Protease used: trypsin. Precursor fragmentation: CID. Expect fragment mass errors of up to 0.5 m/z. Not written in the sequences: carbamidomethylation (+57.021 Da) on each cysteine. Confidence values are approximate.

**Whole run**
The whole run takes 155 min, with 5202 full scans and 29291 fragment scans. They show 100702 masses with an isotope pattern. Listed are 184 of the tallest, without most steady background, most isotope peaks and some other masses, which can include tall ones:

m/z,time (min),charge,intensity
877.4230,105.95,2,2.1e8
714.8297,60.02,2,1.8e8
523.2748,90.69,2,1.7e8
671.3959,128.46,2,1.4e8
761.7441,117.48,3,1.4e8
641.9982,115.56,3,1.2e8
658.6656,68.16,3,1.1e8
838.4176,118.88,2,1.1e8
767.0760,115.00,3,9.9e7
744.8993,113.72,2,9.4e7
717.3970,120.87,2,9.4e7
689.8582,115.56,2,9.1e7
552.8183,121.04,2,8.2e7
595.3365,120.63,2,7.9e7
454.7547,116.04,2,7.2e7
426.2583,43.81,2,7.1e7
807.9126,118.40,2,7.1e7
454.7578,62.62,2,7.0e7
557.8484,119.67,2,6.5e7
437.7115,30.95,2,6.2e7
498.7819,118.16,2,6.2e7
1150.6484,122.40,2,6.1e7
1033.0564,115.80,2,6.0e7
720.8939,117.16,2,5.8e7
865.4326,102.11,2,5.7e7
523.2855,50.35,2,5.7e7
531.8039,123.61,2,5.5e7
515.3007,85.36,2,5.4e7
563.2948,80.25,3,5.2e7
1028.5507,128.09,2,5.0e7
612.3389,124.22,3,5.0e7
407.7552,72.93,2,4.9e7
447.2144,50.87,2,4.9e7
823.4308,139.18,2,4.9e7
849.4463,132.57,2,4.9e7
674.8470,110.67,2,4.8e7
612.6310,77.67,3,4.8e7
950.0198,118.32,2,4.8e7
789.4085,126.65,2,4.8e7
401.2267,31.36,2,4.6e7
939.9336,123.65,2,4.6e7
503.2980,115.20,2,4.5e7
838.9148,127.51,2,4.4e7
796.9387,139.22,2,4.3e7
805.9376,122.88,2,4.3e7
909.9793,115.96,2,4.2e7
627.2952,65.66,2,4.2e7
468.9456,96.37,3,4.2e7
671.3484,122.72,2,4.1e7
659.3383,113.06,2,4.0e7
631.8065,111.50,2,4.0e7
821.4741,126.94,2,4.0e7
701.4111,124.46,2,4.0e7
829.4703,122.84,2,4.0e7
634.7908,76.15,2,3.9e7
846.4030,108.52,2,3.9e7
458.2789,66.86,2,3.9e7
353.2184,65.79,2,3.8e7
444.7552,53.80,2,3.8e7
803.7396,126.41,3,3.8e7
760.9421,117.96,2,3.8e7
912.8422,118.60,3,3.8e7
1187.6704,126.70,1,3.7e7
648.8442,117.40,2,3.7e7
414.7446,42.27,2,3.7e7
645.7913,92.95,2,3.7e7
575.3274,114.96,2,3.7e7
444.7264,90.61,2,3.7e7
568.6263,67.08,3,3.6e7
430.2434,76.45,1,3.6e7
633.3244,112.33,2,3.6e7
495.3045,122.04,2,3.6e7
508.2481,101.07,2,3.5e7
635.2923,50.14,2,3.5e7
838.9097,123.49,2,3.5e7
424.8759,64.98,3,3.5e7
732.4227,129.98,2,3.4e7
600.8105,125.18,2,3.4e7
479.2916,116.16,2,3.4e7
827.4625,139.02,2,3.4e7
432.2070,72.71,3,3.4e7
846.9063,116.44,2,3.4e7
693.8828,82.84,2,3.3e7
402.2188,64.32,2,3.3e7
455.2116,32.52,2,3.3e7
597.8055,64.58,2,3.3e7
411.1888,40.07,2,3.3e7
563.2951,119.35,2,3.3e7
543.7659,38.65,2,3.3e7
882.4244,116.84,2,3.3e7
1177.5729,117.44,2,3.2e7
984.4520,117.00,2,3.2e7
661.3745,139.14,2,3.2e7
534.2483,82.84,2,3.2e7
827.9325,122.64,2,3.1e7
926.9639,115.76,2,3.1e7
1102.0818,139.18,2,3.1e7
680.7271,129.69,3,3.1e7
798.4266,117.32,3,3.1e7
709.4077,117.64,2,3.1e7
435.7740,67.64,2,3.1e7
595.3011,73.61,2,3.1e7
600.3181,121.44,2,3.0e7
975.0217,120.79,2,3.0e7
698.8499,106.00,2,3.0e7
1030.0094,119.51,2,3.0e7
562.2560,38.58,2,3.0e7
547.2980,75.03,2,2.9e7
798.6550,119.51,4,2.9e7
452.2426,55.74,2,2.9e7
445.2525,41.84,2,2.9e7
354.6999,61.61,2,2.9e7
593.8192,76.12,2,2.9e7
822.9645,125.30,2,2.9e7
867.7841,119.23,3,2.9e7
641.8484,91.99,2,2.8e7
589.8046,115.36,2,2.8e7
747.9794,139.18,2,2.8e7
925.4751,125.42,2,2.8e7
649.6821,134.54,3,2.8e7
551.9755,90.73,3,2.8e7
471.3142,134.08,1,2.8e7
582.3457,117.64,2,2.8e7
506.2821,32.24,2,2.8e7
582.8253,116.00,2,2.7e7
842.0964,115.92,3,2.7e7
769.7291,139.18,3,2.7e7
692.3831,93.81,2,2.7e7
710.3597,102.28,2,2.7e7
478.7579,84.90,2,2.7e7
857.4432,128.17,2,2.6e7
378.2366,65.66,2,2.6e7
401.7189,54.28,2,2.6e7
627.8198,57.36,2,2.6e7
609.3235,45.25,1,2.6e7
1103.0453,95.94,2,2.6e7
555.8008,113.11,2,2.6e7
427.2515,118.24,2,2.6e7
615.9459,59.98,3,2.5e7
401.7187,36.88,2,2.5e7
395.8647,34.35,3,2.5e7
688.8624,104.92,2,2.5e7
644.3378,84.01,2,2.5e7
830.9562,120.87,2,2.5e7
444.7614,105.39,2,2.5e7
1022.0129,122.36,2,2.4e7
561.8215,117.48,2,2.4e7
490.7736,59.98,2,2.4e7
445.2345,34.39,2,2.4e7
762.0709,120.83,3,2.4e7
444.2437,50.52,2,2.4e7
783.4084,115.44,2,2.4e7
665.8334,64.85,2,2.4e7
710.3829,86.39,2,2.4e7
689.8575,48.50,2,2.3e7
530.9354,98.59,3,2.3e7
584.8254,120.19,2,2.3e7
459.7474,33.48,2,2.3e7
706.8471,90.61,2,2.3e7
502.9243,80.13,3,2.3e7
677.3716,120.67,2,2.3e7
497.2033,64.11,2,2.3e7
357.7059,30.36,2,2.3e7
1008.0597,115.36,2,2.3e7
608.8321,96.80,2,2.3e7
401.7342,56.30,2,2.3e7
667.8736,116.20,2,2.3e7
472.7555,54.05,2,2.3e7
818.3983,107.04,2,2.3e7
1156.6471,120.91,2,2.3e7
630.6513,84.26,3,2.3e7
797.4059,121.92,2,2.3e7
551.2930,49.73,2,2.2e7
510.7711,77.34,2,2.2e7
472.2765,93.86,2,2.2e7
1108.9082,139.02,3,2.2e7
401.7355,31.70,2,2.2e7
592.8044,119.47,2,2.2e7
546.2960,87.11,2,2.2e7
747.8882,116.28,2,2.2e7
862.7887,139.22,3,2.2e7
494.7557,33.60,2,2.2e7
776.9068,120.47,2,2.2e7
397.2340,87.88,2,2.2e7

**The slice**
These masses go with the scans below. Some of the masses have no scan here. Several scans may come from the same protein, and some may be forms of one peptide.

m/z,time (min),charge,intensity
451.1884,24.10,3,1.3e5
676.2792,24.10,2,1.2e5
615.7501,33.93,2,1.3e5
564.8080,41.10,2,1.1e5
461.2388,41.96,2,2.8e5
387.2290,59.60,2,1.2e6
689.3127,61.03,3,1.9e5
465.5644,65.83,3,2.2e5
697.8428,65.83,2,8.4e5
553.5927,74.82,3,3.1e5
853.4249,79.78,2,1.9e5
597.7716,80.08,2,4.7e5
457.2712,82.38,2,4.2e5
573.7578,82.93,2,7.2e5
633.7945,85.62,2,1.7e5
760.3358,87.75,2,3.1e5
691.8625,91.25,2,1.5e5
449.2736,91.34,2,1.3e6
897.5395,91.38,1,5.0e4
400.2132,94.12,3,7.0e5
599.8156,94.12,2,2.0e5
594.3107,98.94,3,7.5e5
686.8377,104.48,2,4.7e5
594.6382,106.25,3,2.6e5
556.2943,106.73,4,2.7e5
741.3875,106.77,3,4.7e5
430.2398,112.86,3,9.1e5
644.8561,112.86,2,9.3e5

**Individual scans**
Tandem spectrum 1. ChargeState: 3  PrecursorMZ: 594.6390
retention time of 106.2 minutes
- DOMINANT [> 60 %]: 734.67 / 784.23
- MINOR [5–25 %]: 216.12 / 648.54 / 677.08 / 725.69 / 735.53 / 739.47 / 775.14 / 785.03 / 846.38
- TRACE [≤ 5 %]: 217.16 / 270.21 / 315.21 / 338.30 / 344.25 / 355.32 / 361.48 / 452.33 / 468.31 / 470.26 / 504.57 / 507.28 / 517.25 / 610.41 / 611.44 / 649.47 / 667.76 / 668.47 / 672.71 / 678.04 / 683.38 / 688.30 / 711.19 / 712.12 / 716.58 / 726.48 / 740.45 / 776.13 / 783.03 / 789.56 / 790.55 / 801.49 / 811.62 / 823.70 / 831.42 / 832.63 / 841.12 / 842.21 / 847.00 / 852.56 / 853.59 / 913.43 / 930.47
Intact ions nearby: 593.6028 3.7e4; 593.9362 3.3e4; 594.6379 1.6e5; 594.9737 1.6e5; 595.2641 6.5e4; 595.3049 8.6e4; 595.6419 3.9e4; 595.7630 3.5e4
Ions assigned: 468.31 y4, 610.41 y6 +AA, 739.47 y7 +E, 852.56 y8 +L, 648.54 y12++, 677.08 y13++ +G, 734.67 y14++ +N(deam), 784.23 y15++ +V, 841.12 y16++ +N, 216.12 b2 +TN, 315.21 b3 +V, 338.30 y3-NH3, 725.69 y14-H2O++, 775.14 y15-H2O++, 611.44 y6 iso1, 740.45 y7 iso1, 853.59 y8 iso1
Peptide: TNVN(deam)GTENVLEAAIHAK
Assignment confidence: 90%
Other candidates: TNVNGTEN(deam)VLEAAIHAK, 5%
From: UDP-glucose 4-epimerase (capE, Q6MME2)

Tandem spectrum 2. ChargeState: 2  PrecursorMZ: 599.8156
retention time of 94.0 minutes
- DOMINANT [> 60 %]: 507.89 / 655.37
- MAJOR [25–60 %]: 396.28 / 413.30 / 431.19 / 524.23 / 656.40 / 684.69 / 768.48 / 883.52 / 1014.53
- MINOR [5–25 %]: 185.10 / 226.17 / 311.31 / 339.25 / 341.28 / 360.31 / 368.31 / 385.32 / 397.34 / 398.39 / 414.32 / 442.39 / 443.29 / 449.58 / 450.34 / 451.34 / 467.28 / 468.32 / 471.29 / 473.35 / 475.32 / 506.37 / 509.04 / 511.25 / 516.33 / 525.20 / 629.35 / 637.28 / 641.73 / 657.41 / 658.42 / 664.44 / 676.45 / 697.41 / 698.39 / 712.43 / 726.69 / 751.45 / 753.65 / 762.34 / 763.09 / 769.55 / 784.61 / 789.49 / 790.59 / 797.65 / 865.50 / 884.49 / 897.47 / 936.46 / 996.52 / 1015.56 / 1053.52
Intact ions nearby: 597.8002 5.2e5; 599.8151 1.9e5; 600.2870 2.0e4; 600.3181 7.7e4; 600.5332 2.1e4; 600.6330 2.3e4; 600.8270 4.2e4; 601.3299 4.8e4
Ions assigned: 341.28 y3 +GHK, 655.37 y7, 768.48 y8 +L, 883.52 y9 +D, 442.39 y9++, 1014.53 y10 +M, 507.89 y10++, 185.10 b2 +AL, 431.19 b4 +MD, 467.28 y5-H2O, 751.45 y8-NH3, 865.50 y9-H2O, 996.52 y10-H2O, 413.30 b4-H2O, 897.47 b10-H2O, 516.33 a5, 629.35 a6, 656.40 y7 iso1, 769.55 y8 iso1, 884.49 y9 iso1, 1015.56 y10 iso1
Peptide: ALMDLLGSGGHK
Assignment confidence: 99%
From: UDP-glucose 4-epimerase (capE, Q6MME2)

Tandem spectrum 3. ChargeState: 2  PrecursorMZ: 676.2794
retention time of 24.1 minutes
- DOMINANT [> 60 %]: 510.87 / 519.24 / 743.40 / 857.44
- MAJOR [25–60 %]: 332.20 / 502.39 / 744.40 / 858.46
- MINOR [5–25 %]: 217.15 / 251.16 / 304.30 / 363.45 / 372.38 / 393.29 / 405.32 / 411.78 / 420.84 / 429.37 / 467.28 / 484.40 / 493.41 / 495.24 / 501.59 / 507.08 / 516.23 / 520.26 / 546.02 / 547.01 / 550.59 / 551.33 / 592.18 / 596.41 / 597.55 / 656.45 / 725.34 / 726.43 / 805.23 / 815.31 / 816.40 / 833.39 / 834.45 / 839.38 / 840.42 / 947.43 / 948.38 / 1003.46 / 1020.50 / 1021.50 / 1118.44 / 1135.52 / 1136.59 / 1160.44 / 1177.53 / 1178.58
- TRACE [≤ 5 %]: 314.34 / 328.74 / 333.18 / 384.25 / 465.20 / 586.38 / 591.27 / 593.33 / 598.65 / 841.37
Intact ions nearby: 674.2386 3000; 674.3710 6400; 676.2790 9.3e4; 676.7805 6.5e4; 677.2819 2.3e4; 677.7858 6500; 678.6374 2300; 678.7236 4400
Ions assigned: 405.32 y3 +TER, 519.24 y4 +N, 656.45 y5 +H, 328.74 y5++, 743.40 y6 +S, 372.38 y6++, 857.44 y7 +N, 429.37 y7++, 1020.50 y8 +Y, 510.87 y8++, 1135.52 y9 +D, 217.15 b2 +SE, 332.20 b3 +D, 495.24 b4 +Y, 833.39 b7 +NSH, 947.43 b8 +N, 1177.53 b10 +TE, 725.34 y6-H2O, 363.45 y6-H2O++, 839.38 y7-H2O, 840.42 y7-NH3, 1003.46 y8-NH3, 1118.44 y9-NH3, 591.27 b5-H2O, 592.18 b5-NH3, 815.31 b7-H2O, 1160.44 b10-NH3, 467.28 a4, 520.26 y4 iso1, 726.43 y6-H2O iso1, 744.40 y6 iso1, 834.45 b7 iso1, 841.37 y7-NH3 iso1, 858.46 y7 iso1, 948.38 b8 iso1, 1021.50 y8 iso1, 1136.59 y9 iso1, 1178.58 b10 iso1
Peptide: SEDYNSHNTER
Assignment confidence: 99%
From: UDP-glucose 4-epimerase (capE, Q6MME2)

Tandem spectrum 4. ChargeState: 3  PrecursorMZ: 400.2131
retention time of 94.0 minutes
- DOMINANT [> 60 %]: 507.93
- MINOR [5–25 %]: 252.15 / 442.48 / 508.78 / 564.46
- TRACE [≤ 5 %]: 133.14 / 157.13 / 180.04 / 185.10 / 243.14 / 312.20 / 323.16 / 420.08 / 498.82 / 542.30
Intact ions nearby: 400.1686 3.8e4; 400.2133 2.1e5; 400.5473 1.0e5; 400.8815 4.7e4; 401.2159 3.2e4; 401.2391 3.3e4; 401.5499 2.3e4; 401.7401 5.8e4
Same neutral mass as scan 2, at another charge and at about the same time. The peaks in common include scan 2's b2, y9++ and y10++.
Ions assigned: 243.14 y5++, 542.30 y6 +G, 442.48 y9++ +DLL, 507.93 y10++ +M, 564.46 y11++ +L, 185.10 b2 +AL, 323.16 y3-H2O, 498.82 y10-H2O++, 157.13 a2
Peptide: ALMDLLGSGGHK
Assignment confidence: 90%
From: UDP-glucose 4-epimerase (capE, Q6MME2)

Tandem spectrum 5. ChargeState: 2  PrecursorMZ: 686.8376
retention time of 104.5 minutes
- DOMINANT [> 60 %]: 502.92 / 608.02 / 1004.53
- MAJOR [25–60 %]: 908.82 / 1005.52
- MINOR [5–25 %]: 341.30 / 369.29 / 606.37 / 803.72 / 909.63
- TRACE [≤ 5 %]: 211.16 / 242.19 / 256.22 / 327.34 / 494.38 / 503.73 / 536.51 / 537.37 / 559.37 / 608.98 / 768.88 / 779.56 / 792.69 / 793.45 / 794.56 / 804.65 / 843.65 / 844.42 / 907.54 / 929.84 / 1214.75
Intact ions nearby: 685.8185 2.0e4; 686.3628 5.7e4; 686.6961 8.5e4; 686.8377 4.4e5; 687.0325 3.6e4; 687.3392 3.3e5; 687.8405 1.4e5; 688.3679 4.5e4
Ions assigned: 907.54 y7, 1004.53 y8 +P, 502.92 y8++, 608.02 y10++ +PI, 369.29 b4, 341.30 a4, 1005.52 y8 iso1
Peptide: SAPIPNDPFCVR
Assignment confidence: 99%
From: Alkylphosphonate ABC tranporter (phoD, Q6MPJ4)

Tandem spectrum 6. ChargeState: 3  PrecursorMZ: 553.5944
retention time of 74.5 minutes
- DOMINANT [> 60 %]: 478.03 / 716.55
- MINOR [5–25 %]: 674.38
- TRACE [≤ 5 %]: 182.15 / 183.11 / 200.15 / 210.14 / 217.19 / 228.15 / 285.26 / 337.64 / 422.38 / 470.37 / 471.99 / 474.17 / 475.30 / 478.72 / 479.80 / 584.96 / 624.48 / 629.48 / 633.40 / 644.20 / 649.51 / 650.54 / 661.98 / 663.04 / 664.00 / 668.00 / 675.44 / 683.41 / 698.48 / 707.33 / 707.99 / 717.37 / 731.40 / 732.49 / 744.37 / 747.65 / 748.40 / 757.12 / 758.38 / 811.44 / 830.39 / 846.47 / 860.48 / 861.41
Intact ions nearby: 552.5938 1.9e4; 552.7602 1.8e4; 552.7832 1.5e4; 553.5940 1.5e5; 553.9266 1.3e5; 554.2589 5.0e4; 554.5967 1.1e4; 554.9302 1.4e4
Ions assigned: 674.38 y6, 624.48 y10++, 668.00 y11++ +S, 716.55 y12++ +P, 478.03 y12+++, 210.14 b2-H2O, 698.48 b12-H2O++, 675.44 y6 iso1
Peptide: QVPSCEFHPMEAVK
Assignment confidence: 95%
From: UDP-glucose 4-epimerase (capE, Q6MME2)

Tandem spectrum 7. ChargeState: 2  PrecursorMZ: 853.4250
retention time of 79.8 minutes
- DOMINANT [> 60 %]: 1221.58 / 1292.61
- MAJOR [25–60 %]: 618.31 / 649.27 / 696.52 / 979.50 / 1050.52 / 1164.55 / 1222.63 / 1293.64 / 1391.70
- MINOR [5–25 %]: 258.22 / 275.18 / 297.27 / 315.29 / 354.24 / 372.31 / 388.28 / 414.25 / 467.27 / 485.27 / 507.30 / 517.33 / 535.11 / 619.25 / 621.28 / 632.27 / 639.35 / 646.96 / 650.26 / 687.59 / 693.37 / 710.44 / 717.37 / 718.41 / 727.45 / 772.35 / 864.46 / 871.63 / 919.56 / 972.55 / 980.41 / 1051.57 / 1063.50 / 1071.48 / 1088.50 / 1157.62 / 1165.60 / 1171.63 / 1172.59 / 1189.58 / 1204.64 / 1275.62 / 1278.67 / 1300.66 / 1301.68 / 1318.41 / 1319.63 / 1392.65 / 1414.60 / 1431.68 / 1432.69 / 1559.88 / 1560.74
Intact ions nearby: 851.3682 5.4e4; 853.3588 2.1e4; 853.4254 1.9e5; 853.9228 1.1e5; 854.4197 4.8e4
Ions assigned: 275.18 y2 +QK, 388.28 y3 +I, 517.33 y4 +E, 618.31 y5 +T, 717.37 y6 +V, 864.46 y7 +M(ox), 979.50 y8 +D, 1050.52 y9 +A, 1164.55 y10 +N, 1221.58 y11 +G, 1292.61 y12 +A, 646.96 y12++, 1391.70 y13 +V, 696.52 y13++, 315.29 b3 +NSI, 414.25 b4 +V, 485.27 b5 +A, 727.45 b8 +GNA, 1088.50 b11 +DM(ox)V, 1189.58 b12 +T, 1431.68 b14 +EI, 1559.88 b15 +Q, 258.22 y2-NH3, 1204.64 y11-NH3, 1275.62 y12-NH3, 687.59 y13-H2O++, 297.27 b3-H2O, 467.27 b5-H2O, 639.35 b7-NH3, 710.44 b8-NH3, 972.55 b10-NH3, 1071.48 b11-NH3, 1171.63 b12-H2O, 1300.66 b13-H2O, 1414.60 b14-NH3, 619.25 y5 iso1, 718.41 y6 iso1, 980.41 y8 iso1, 1051.57 y9 iso1, 1165.60 y10 iso1, 1222.63 y11 iso1, 1293.64 y12 iso1, 1392.65 y13 iso1, 1432.69 b14 iso1
Peptide: NSIVAGNADM(ox)VTEIQK
Assignment confidence: 99%
From: Inositol-1-monophosphatase (suhB, Q6MI40)

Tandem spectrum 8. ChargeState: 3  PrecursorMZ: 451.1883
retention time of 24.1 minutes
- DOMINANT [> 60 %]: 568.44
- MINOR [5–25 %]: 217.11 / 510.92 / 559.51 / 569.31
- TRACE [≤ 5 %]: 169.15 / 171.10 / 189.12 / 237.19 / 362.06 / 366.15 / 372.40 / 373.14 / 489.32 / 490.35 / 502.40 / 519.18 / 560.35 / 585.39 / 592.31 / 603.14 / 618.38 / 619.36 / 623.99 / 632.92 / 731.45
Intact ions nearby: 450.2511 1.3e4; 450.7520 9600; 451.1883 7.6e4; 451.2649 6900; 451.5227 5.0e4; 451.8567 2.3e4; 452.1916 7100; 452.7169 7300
The same neutral mass as scan 3, in a different charge state and at about the same time. Recurring here: that scan's b2, y4, y6++ and y8++.
Ions assigned: 519.18 y4, 372.40 y6++ +SH, 510.92 y8++ +YN, 568.44 y9++ +D, 632.92 y10++ +E, 217.11 b2 +SE, 623.99 y10-H2O++, 189.12 a2
Peptide: SEDYNSHNTER
Assignment confidence: 99%
From: UDP-glucose 4-epimerase (capE, Q6MME2)

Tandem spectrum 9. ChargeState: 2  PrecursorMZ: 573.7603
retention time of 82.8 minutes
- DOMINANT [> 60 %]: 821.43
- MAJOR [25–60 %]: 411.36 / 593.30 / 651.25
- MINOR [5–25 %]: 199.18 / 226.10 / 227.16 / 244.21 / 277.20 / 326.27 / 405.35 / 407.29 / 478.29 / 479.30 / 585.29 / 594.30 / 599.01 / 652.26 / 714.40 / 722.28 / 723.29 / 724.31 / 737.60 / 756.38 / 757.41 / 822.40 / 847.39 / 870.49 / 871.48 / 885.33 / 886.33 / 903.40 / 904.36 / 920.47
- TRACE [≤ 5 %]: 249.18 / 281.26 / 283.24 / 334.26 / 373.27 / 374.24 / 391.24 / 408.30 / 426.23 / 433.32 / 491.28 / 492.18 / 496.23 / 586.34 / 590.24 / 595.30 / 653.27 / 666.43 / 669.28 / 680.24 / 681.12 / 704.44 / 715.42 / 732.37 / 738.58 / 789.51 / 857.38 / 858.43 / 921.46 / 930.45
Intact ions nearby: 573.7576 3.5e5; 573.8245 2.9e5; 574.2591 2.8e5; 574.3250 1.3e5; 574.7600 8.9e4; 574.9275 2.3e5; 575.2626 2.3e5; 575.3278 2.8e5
Ions assigned: 407.29 y3 +YPK, 478.29 y4 +A, 593.30 y5 +D, 756.38 y6 +Y, 391.24 b3 +QDF, 669.28 b5 +YD, 226.10 b2-H2O, 373.27 b3-H2O, 374.24 b3-NH3, 651.25 b5-H2O, 722.28 b6-H2O, 723.29 b6-NH3, 885.33 b7-H2O, 227.16 b2-NH3 or y2-NH3, 244.21 y2 or b2, 903.40 b7 or y7, 408.30 y3 iso1, 479.30 y4 iso1, 594.30 y5 iso1, 724.31 b6-NH3 iso1, 757.41 y6 iso1
Peptide: QDFYDAYPK
Assignment confidence: 99%
From: Alkylphosphonate ABC tranporter (phoD, Q6MPJ4)

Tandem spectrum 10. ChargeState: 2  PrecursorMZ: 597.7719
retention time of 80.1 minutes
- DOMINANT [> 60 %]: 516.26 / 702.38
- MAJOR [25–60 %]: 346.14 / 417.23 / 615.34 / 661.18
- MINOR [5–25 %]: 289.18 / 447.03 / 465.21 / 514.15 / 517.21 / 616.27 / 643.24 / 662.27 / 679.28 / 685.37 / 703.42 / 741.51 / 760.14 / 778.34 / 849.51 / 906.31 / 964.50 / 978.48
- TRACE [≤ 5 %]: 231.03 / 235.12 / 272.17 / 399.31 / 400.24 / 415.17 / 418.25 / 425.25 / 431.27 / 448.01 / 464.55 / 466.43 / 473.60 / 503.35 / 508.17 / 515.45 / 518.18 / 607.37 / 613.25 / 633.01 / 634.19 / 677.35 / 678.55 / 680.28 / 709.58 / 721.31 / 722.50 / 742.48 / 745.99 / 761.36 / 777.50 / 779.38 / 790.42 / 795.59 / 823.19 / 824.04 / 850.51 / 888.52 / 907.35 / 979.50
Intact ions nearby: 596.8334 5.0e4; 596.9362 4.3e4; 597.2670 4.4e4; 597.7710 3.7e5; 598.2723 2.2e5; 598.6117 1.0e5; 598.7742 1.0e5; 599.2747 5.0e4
Ions assigned: 289.18 y2 +NR, 417.23 y3 +Q, 516.26 y4 +V, 615.34 y5 +V, 702.38 y6 +S, 849.51 y7 +F, 425.25 y7++, 964.50 y8 +D, 231.03 b2 +DD, 346.14 b3 +D, 679.28 b6 +FSV, 778.34 b7 +V, 906.31 b8 +Q, 272.17 y2-NH3, 399.31 y3-H2O, 685.37 y6-NH3, 661.18 b6-H2O, 465.21 a4, 418.25 y3 iso1, 517.21 y4 iso1, 616.27 y5 iso1, 662.27 b6-H2O iso1, 680.28 b6 iso1, 703.42 y6 iso1, 779.38 b7 iso1, 850.51 y7 iso1, 907.35 b8 iso1
Peptide: DDDFSVVQNR
Assignment confidence: 99%
From: Outer membrane protein beta-barrel domain-containing protein (Bd1475, Q6MMZ4)

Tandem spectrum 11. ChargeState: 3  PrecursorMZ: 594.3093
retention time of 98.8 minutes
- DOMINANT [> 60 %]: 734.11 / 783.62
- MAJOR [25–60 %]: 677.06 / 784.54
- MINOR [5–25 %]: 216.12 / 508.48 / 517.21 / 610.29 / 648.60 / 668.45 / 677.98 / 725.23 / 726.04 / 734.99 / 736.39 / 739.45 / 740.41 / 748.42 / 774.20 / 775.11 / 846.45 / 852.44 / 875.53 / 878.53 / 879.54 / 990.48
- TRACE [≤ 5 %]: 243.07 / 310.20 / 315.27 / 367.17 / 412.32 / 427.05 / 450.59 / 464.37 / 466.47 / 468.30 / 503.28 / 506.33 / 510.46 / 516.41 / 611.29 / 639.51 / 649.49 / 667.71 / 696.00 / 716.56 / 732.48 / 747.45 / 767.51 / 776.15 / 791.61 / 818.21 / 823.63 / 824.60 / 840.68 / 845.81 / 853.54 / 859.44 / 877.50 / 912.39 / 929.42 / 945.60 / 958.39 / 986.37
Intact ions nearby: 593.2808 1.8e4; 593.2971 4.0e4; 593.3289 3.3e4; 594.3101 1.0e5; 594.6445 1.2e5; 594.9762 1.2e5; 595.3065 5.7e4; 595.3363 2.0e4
Compared with scan 1, the neutral mass is about 0.99 Da lighter. Shared peaks include scan 1's b2, b3, y6, y7, y8 and y13++.
Ions assigned: 610.29 y6, 739.45 y7 +E, 852.44 y8 +L, 677.06 y13++, 734.11 y14++ +N, 783.62 y15++ +V, 216.12 b2 +TN, 315.27 b3 +V, 929.42 b9, 725.23 y14-H2O++ or y14-NH3++, 611.29 y6 iso1, 740.41 y7 iso1, 853.54 y8 iso1
Peptide: TNVNGTENVLEAAIHAK
Assignment confidence: 99%
From: UDP-glucose 4-epimerase (capE, Q6MME2)

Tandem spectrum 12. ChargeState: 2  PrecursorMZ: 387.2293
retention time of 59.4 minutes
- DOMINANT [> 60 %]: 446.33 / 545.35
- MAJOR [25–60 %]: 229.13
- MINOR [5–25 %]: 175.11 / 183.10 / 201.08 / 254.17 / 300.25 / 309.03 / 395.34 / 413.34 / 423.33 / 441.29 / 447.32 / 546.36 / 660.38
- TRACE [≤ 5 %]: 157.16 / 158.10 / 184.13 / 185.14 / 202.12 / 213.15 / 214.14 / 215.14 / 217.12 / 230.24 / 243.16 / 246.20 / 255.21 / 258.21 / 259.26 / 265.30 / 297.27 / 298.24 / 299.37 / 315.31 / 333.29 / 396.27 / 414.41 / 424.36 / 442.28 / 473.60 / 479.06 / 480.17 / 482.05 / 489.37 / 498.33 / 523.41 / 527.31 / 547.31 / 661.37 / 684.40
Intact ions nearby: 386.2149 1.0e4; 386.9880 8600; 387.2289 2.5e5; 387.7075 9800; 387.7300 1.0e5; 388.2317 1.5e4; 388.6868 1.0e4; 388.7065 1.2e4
Ions assigned: 175.11 y1 +R, 446.33 y4 +IGT, 545.35 y5 +V, 660.38 y6 +D, 229.13 b2 +ID, 441.29 b4 +VI, 157.16 y1-H2O, 158.10 y1-NH3, 527.31 y5-H2O, 423.33 b4-H2O, 201.08 a2, 300.25 a3, 413.34 a4, 424.36 b4-H2O iso1, 442.28 b4 iso1, 447.32 y4 iso1, 546.36 y5 iso1, 661.37 y6 iso1
Peptide: IDVIGTR
Assignment confidence: 99%
From: UDP-glucose 4-epimerase (capE, Q6MME2)

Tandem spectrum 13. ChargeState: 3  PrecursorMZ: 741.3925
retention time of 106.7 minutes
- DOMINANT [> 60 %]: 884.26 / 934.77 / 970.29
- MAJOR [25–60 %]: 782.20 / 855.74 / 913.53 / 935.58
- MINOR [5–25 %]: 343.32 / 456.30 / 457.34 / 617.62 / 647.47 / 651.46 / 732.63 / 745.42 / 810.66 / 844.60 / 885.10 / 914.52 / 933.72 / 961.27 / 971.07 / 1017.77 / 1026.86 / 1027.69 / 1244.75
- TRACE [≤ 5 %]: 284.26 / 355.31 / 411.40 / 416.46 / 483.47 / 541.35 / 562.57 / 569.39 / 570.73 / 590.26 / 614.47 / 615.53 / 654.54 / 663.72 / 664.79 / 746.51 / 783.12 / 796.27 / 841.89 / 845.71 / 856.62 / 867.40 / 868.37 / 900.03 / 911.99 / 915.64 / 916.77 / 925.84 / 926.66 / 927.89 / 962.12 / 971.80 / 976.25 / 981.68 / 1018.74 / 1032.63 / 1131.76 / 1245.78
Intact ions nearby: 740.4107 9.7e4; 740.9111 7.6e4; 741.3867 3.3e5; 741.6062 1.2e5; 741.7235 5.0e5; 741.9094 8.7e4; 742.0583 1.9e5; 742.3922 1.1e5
Ions assigned: 745.42 y6, 844.60 y7 +V, 981.68 y8 +H, 732.63 y12++, 782.20 y13++ +V, 855.74 y14++ +F, 884.26 y15++ +G, 934.77 y16++ +T, 970.29 y17++ +A, 647.47 y17+++, 1026.86 y18++ +L, 284.26 b3 +GLL, 355.31 b4 +A, 456.30 b5 +T, 961.27 y17-H2O++, 746.51 y6 iso1, 845.71 y7 iso1
Peptide: GLLATGFVSEHEHVISEQLR
Assignment confidence: 99%
From: Inositol-1-monophosphatase (suhB, Q6MI40)

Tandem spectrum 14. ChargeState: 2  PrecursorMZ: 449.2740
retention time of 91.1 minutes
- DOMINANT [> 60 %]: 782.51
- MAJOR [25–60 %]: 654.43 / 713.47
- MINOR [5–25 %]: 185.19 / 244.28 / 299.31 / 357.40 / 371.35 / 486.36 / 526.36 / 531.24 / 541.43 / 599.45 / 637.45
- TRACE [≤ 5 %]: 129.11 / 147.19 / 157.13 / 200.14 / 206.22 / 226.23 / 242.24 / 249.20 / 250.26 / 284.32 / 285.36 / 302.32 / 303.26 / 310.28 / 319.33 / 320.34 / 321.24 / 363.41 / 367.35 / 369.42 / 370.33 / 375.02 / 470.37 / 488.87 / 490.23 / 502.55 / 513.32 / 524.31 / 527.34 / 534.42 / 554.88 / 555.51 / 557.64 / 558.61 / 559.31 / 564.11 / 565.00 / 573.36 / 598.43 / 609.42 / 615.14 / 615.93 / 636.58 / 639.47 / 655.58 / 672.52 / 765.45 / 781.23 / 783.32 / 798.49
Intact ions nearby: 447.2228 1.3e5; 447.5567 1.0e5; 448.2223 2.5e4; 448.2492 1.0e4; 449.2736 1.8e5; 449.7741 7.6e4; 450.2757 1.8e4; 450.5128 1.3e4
Ions assigned: 244.28 y2 +KP, 486.36 y4 +EL, 599.45 y5 +I, 713.47 y6 +N, 185.19 b2 +AL, 299.31 b3 +N, 541.43 b5 +IE, 654.43 b6 +L, 782.51 b7 +K, 636.58 b6-H2O, 637.45 b6-NH3, 157.13 a2, 655.58 b6 iso1, 783.32 b7 iso1
Peptide: ALNIELKP
Assignment confidence: 99%
From: Alkylphosphonate ABC tranporter (phoD, Q6MPJ4)

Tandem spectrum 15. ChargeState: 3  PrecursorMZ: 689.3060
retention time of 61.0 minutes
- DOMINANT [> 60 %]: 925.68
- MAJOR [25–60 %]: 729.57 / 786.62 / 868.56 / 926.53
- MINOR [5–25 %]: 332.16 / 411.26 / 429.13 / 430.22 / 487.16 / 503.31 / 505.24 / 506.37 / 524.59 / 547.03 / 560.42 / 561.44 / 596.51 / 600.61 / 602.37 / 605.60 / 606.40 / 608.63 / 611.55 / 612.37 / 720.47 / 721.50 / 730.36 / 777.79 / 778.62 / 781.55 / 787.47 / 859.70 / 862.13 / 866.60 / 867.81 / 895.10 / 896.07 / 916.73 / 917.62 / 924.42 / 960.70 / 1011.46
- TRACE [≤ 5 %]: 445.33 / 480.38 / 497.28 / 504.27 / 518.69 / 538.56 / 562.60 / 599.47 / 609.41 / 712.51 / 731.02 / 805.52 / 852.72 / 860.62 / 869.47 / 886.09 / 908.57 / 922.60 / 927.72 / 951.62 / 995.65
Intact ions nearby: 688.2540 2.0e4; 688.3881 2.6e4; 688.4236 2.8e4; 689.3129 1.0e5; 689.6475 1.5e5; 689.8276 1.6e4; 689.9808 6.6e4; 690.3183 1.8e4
Compared with scan 3, this peptide measures about 714.35 Da heavier. Recurring here: that scan's b3. Shifted by that mass, divided by the ion's charge: that scan's y6++ to 729.57 (y13++ here), y7++ to 786.62 (y14++ here), y8++ to 867.81 (y15++ here).
Ions assigned: 505.24 y5, 560.42 y10++, 729.57 y13++ +SHN, 786.62 y14++ +N, 867.81 y15++ +Y, 925.68 y16++ +D, 332.16 b3 +SED, 781.55 b13++, 895.10 b16++ +VAG, 960.70 b17++ +M, 720.47 y13-H2O++, 506.37 y5 iso1
Peptide: SEDYNSHNTERLDVAGMK
Assignment confidence: 90%
From: UDP-glucose 4-epimerase (capE, Q6MME2)

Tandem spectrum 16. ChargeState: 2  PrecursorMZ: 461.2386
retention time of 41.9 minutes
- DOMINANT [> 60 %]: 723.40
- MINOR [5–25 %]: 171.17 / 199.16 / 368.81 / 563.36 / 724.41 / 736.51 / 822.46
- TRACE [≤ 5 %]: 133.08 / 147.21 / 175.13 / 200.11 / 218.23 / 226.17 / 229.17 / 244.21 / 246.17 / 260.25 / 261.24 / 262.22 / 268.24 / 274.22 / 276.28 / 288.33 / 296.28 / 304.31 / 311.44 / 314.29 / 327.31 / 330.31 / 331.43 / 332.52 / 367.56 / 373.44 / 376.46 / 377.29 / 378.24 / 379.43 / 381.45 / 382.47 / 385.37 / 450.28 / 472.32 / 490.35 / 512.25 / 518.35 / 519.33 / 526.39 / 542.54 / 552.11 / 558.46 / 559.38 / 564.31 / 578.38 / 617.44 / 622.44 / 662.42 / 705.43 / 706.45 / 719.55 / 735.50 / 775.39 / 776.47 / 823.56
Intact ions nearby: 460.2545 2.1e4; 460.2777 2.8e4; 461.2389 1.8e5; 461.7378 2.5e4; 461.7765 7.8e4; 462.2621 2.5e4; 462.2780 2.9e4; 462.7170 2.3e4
Ions assigned: 147.21 y1 +K, 450.28 y4 +STD, 563.36 y5 +L, 723.40 y6 +C, 822.46 y7 +V, 199.16 b2 +VV, 171.17 a2, 564.31 y5 iso1, 724.41 y6 iso1, 823.56 y7 iso1
Peptide: VVCLSTDK
Assignment confidence: 99%
From: UDP-glucose 4-epimerase (capE, Q6MME2)

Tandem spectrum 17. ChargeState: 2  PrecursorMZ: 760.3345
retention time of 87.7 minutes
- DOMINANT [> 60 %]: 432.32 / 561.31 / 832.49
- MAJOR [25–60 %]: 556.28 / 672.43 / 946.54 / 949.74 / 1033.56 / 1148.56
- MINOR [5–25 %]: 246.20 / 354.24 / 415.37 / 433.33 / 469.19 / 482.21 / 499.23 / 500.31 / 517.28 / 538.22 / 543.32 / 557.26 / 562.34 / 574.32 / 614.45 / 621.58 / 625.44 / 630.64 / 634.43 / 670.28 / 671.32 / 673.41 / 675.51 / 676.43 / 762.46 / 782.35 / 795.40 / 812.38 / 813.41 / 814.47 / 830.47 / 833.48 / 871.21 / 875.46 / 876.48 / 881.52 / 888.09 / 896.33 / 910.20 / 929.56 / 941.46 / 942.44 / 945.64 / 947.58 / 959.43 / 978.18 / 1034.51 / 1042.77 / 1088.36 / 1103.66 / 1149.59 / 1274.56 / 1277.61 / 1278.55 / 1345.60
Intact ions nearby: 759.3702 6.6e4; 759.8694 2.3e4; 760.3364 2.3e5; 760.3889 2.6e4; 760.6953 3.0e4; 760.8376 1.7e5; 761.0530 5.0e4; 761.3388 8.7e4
Ions assigned: 246.20 y2 +AR, 432.32 y3 +W, 561.31 y4 +E, 832.49 y7 +AAE, 946.54 y8 +N, 1033.56 y9 +S, 517.28 y9++, 1148.56 y10 +D, 1277.61 y11 +E, 574.32 b5, 830.47 b8 +NAA, 959.43 b9 +E, 1274.56 b11 +EW, 1345.60 b12 +A, 415.37 y3-NH3, 543.32 y4-H2O, 672.43 y5-H2O, 354.24 b3-H2O, 469.19 b4-H2O, 556.28 b5-H2O, 670.28 b6-H2O, 812.38 b8-H2O, 813.41 b8-NH3, 941.46 b9-H2O, 433.33 y3 iso1, 557.26 b5-H2O iso1, 562.34 y4 iso1, 833.48 y7 iso1, 947.58 y8 iso1, 1034.51 y9 iso1, 1149.59 y10 iso1, 1278.55 y11 iso1
Peptide: ELEDSNAAEEWAR
Assignment confidence: 99%
From: Isopentenyl-diphosphate delta-isomerase (fni, Q6MMK2)

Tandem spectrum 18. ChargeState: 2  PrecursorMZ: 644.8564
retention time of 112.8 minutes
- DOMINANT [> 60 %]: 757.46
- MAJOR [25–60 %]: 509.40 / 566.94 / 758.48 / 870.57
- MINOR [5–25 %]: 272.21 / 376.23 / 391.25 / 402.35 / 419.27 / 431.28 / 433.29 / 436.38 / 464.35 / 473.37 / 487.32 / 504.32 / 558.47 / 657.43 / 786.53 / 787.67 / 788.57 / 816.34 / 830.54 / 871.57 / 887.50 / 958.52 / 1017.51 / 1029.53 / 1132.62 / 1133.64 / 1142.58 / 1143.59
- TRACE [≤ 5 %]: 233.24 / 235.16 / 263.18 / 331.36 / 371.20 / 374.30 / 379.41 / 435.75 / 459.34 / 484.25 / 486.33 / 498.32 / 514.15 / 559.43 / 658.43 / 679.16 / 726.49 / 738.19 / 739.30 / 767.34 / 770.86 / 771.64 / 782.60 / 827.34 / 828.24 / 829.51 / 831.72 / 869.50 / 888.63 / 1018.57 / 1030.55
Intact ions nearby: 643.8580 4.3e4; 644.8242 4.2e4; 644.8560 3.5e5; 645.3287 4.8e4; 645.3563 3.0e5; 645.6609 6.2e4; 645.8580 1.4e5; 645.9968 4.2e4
Ions assigned: 331.36 y3 +ALK, 402.35 y4 +A, 473.37 y5 +A, 757.46 y7 +FH, 379.41 y7++, 870.57 y8 +I, 1017.51 y9 +F, 509.40 y9++, 1132.62 y10 +D, 566.94 y10++, 272.21 b3 +GVD, 419.27 b4 +F, 816.34 b7 +IFH, 887.50 b8 +A, 958.52 b9 +A, 1029.53 b10 +A, 1142.58 b11 +L, 869.50 b8-H2O, 391.25 a4, 504.32 a5, 758.48 y7 iso1, 871.57 y8 iso1, 888.63 b8 iso1, 1018.57 y9 iso1, 1030.55 b10 iso1, 1133.64 y10 iso1, 1143.59 b11 iso1
Peptide: GVDFIFHAAALK
Assignment confidence: 99%
From: UDP-glucose 4-epimerase (capE, Q6MME2)

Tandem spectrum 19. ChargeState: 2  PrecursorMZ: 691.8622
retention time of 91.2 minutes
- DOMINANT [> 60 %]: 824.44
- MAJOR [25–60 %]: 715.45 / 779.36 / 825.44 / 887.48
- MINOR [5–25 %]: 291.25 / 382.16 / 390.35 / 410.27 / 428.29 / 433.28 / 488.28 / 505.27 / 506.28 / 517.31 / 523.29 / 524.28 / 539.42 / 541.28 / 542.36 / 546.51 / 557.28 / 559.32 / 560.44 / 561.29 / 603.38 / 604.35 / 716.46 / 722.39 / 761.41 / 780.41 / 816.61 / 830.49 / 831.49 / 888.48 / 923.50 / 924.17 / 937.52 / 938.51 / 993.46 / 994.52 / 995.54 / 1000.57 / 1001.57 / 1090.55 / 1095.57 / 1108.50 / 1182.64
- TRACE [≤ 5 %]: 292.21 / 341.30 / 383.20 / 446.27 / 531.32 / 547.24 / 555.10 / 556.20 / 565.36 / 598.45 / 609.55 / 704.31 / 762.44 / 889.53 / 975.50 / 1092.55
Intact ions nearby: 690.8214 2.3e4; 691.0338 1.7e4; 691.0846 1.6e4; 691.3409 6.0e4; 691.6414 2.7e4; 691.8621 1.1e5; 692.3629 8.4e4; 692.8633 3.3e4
Ions assigned: 291.25 y3 +SGK, 390.35 y4 +V, 505.27 y5 +D, 604.35 y6 +V, 824.44 y8 +YG, 937.52 y9 +I, 994.52 y10 +G, 1095.57 y11 +T, 1182.64 y12 +S, 446.27 b5, 559.32 b6 +I, 722.39 b7 +Y, 779.36 b8 +G, 993.46 b10 +VD, 1092.55 b11 +V, 488.28 y5-NH3, 428.29 b5-H2O, 541.28 b6-H2O, 704.31 b7-H2O, 761.41 b8-H2O, 975.50 b10-H2O, 531.32 a6, 506.28 y5 iso1, 780.41 b8 iso1, 825.44 y8 iso1, 938.51 y9 iso1, 995.54 y10 iso1
Peptide: LSSTGIYGVDVSGK
Assignment confidence: 99%
From: Isopentenyl-diphosphate delta-isomerase (fni, Q6MMK2)

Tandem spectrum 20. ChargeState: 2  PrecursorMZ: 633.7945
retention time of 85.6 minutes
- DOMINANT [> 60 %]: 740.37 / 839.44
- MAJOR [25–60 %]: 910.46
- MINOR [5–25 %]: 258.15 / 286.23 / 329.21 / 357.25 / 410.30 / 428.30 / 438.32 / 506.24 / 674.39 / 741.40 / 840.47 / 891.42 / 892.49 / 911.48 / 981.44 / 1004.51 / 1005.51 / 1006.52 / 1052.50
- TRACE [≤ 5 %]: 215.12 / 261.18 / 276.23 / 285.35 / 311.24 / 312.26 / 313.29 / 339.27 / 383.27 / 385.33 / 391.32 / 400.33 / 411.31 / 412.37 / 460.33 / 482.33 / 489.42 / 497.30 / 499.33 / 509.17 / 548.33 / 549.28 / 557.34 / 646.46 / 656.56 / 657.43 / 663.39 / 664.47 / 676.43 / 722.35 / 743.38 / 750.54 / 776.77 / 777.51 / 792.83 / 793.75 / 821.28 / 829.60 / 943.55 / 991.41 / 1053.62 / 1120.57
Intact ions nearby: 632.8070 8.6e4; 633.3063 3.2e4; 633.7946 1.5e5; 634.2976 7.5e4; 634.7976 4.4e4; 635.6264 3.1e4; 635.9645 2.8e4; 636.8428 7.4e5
Ions assigned: 276.23 y2 +EK, 391.32 y3 +D, 506.24 y4 +D, 740.37 y6 +FS, 839.44 y7 +V, 910.46 y8 +A, 981.44 y9 +A, 1052.50 y10 +A, 215.12 b2 +VD, 286.23 b3 +A, 357.25 b4 +A, 428.30 b5 +A, 674.39 b7 +VF, 991.41 b10 +SDD, 1120.57 b11 +E, 722.35 y6-H2O, 892.49 y8-H2O, 339.27 b4-H2O, 410.30 b5-H2O, 743.38 b8-H2O, 329.21 a4, 400.33 a5, 499.33 a6, 741.40 y6 iso1, 840.47 y7 iso1, 911.48 y8 iso1, 1053.62 y10 iso1
Peptide: VDAAAVFSDDEK
Assignment confidence: 99%
From: Alkylphosphonate ABC tranporter (phoD, Q6MPJ4)

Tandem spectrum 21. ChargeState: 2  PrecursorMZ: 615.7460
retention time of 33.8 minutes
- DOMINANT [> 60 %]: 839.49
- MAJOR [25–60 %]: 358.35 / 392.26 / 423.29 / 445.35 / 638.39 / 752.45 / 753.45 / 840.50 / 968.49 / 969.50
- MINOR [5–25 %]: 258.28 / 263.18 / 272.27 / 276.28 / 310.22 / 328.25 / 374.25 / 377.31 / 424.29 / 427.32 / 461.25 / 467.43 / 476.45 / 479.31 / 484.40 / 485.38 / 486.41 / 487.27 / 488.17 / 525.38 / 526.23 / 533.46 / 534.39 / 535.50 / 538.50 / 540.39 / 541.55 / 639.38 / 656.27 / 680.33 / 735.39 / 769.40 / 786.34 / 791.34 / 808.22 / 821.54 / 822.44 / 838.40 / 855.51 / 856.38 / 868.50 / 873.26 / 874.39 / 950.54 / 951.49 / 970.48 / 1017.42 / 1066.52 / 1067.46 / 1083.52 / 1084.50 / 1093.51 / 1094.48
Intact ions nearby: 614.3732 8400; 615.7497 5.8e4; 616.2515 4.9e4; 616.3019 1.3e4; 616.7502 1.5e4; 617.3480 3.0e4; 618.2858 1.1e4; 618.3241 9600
Ions assigned: 276.28 y2 +EK, 423.29 y3 +F, 638.39 y5 +SQ, 752.45 y6 +N, 839.49 y7 +S, 968.49 y8 +E, 1083.52 y9 +D, 263.18 b2 +M(ox)D, 392.26 b3 +E, 479.31 b4 +S, 680.33 b6 +NS, 808.22 b7 +Q, 1084.50 b9 +FE, 258.28 y2-H2O, 534.39 y4-NH3, 735.39 y6-NH3, 822.44 y7-NH3, 950.54 y8-H2O, 951.49 y8-NH3, 374.25 b3-H2O, 461.25 b4-H2O, 791.34 b7-NH3, 1067.46 b9-NH3, 424.29 y3 iso1, 639.38 y5 iso1, 753.45 y6 iso1, 840.50 y7 iso1, 969.50 y8 iso1
Peptide: M(ox)DESNSQFEK
Assignment confidence: 90%
From: Isopentenyl-diphosphate delta-isomerase (fni, Q6MMK2)

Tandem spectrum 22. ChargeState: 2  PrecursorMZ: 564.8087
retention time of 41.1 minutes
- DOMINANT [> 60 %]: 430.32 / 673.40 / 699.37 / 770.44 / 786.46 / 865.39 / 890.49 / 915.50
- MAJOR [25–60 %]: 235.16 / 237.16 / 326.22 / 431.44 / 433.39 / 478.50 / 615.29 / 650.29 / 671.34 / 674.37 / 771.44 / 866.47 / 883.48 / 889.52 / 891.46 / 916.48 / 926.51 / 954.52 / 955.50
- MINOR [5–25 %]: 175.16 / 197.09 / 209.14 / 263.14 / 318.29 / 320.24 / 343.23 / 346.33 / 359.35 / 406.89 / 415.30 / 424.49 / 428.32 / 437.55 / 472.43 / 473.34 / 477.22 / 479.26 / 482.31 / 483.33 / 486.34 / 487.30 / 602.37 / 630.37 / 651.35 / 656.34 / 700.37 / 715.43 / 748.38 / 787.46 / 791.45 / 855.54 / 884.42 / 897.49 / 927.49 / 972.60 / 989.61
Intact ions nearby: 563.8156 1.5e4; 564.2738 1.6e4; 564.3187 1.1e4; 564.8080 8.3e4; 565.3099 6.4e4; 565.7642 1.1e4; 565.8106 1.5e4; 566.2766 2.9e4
Ions assigned: 175.16 y1 +R, 359.35 y3 +LA, 430.32 y4 +A, 673.40 y6 +NE, 786.46 y7 +I, 915.50 y8 +E, 343.23 b3 +GRE, 699.37 b6 +INE, 770.44 b7 +A, 883.48 b8 +L, 954.52 b9 +A, 656.34 y6-NH3, 897.49 y8-H2O, 197.09 b2-NH3, 326.22 b3-NH3, 428.32 a4, 431.44 y4 iso1, 674.37 y6 iso1, 700.37 b6 iso1, 771.44 b7 iso1, 787.46 y7 iso1, 884.42 b8 iso1, 916.48 y8 iso1, 955.50 b9 iso1
Peptide: GREINEALAR
Assignment confidence: 99%
From: Isopentenyl-diphosphate delta-isomerase (fni, Q6MMK2)

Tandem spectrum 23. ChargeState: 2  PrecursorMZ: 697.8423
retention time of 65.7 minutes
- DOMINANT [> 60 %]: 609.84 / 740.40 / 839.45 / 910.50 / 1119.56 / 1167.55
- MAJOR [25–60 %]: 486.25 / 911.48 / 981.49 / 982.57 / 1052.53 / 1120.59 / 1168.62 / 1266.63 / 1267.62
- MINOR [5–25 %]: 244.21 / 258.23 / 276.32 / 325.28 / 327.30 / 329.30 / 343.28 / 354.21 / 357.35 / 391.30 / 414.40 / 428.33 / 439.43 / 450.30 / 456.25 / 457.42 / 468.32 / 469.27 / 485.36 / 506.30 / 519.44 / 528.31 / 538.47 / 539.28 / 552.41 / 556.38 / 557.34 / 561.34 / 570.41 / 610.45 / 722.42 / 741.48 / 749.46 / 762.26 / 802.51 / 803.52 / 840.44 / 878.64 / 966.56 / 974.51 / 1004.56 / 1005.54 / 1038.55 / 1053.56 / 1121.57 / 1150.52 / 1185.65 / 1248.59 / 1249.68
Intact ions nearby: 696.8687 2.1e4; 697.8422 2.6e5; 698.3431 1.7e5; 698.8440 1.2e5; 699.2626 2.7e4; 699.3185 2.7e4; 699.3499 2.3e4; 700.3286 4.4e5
Compared with scan 20, the neutral mass is about 128.10 Da heavier. The peaks in common include that scan's y2, y3, y4, y6, y7, y8, y9 and y10. Moved by the same mass: scan 20's b2 to 343.28 (b3 here), b3 to 414.40 (b4 here), b4 to 485.36 (b5 here), b5 to 556.38 (b6 here), b7 to 802.51 (b8 here).
Ions assigned: 276.32 y2 +EK, 391.30 y3 +D, 506.30 y4 +D, 740.40 y6 +FS, 839.45 y7 +V, 910.50 y8 +A, 981.49 y9 +A, 1052.53 y10 +A, 1167.55 y11 +D, 1266.63 y12 +V, 343.28 b3 +KVD, 414.40 b4 +A, 485.36 b5 +A, 556.38 b6 +A, 802.51 b8 +VF, 1004.56 b10 +SD, 1119.56 b11 +D, 1248.59 b12 +E, 258.23 y2-H2O, 722.42 y6-H2O, 1150.52 y11-NH3, 325.28 b3-H2O, 468.32 b5-NH3, 538.47 b6-H2O, 539.28 b6-NH3, 528.31 a6, 557.34 b6 iso1, 741.48 y6 iso1, 803.52 b8 iso1, 840.44 y7 iso1, 911.48 y8 iso1, 982.57 y9 iso1, 1005.54 b10 iso1, 1053.56 y10 iso1, 1120.59 b11 iso1, 1168.62 y11 iso1, 1249.68 b12 iso1, 1267.62 y12 iso1
Peptide: KVDAAAVFSDDEK
Assignment confidence: 99%
From: Alkylphosphonate ABC tranporter (phoD, Q6MPJ4)

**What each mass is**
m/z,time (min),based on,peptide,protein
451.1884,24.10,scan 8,SEDYNSHNTER,capE
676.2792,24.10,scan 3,SEDYNSHNTER,capE
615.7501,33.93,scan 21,M(ox)DESNSQFEK,fni
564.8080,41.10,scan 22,GREINEALAR,fni
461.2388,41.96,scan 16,VVCLSTDK,capE
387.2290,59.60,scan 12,IDVIGTR,capE
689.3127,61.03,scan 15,SEDYNSHNTERLDVAGMK,capE
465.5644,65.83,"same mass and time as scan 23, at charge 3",KVDAAAVFSDDEK,phoD
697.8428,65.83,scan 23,KVDAAAVFSDDEK,phoD
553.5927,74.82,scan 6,QVPSCEFHPMEAVK,capE
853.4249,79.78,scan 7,NSIVAGNADM(ox)VTEIQK,suhB
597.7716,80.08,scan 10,DDDFSVVQNR,Outer membrane protein beta-barrel domain-containing protein (Q6MMZ4)
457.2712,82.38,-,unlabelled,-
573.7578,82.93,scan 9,QDFYDAYPK,phoD
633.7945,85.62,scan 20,VDAAAVFSDDEK,phoD
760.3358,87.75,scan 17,ELEDSNAAEEWAR,fni
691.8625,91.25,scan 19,LSSTGIYGVDVSGK,fni
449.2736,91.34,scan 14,ALNIELKP,phoD
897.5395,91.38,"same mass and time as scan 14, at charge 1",ALNIELKP,phoD
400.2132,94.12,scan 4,ALMDLLGSGGHK,capE
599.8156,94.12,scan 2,ALMDLLGSGGHK,capE
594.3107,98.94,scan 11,TNVNGTENVLEAAIHAK,capE
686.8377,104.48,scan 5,SAPIPNDPFCVR,phoD
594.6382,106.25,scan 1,TNVN(deam)GTENVLEAAIHAK (site uncertain),capE
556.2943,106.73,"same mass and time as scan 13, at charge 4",GLLATGFVSEHEHVISEQLR,suhB
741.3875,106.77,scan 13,GLLATGFVSEHEHVISEQLR,suhB
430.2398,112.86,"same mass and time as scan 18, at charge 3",GVDFIFHAAALK,capE
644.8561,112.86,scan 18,GVDFIFHAAALK,capE

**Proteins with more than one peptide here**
- Scans 1, 2, 3, 4, 6, 8, 11, 12, 15, 16 and 18: 8 peptides of UDP-glucose 4-epimerase (capE, Q6MME2). These scans cover residues 76-118, 122-129, 240-258 and 308-325 of its 347 residues.
- Scans 5, 9, 14, 20 and 23: 5 peptides of Alkylphosphonate ABC tranporter (phoD, Q6MPJ4). These scans cover residues 186-198, 221-241 and 289-296 of its 296 residues.
- Scans 7 and 13: 2 peptides of Inositol-1-monophosphatase (suhB, Q6MI40). These scans cover residues 168-187 and 257-272 of its 283 residues.
- Scans 17, 19, 21 and 22: 4 peptides of Isopentenyl-diphosphate delta-isomerase (fni, Q6MMK2). These scans cover residues 1-10, 81-90, 107-119 and 212-225 of its 347 residues.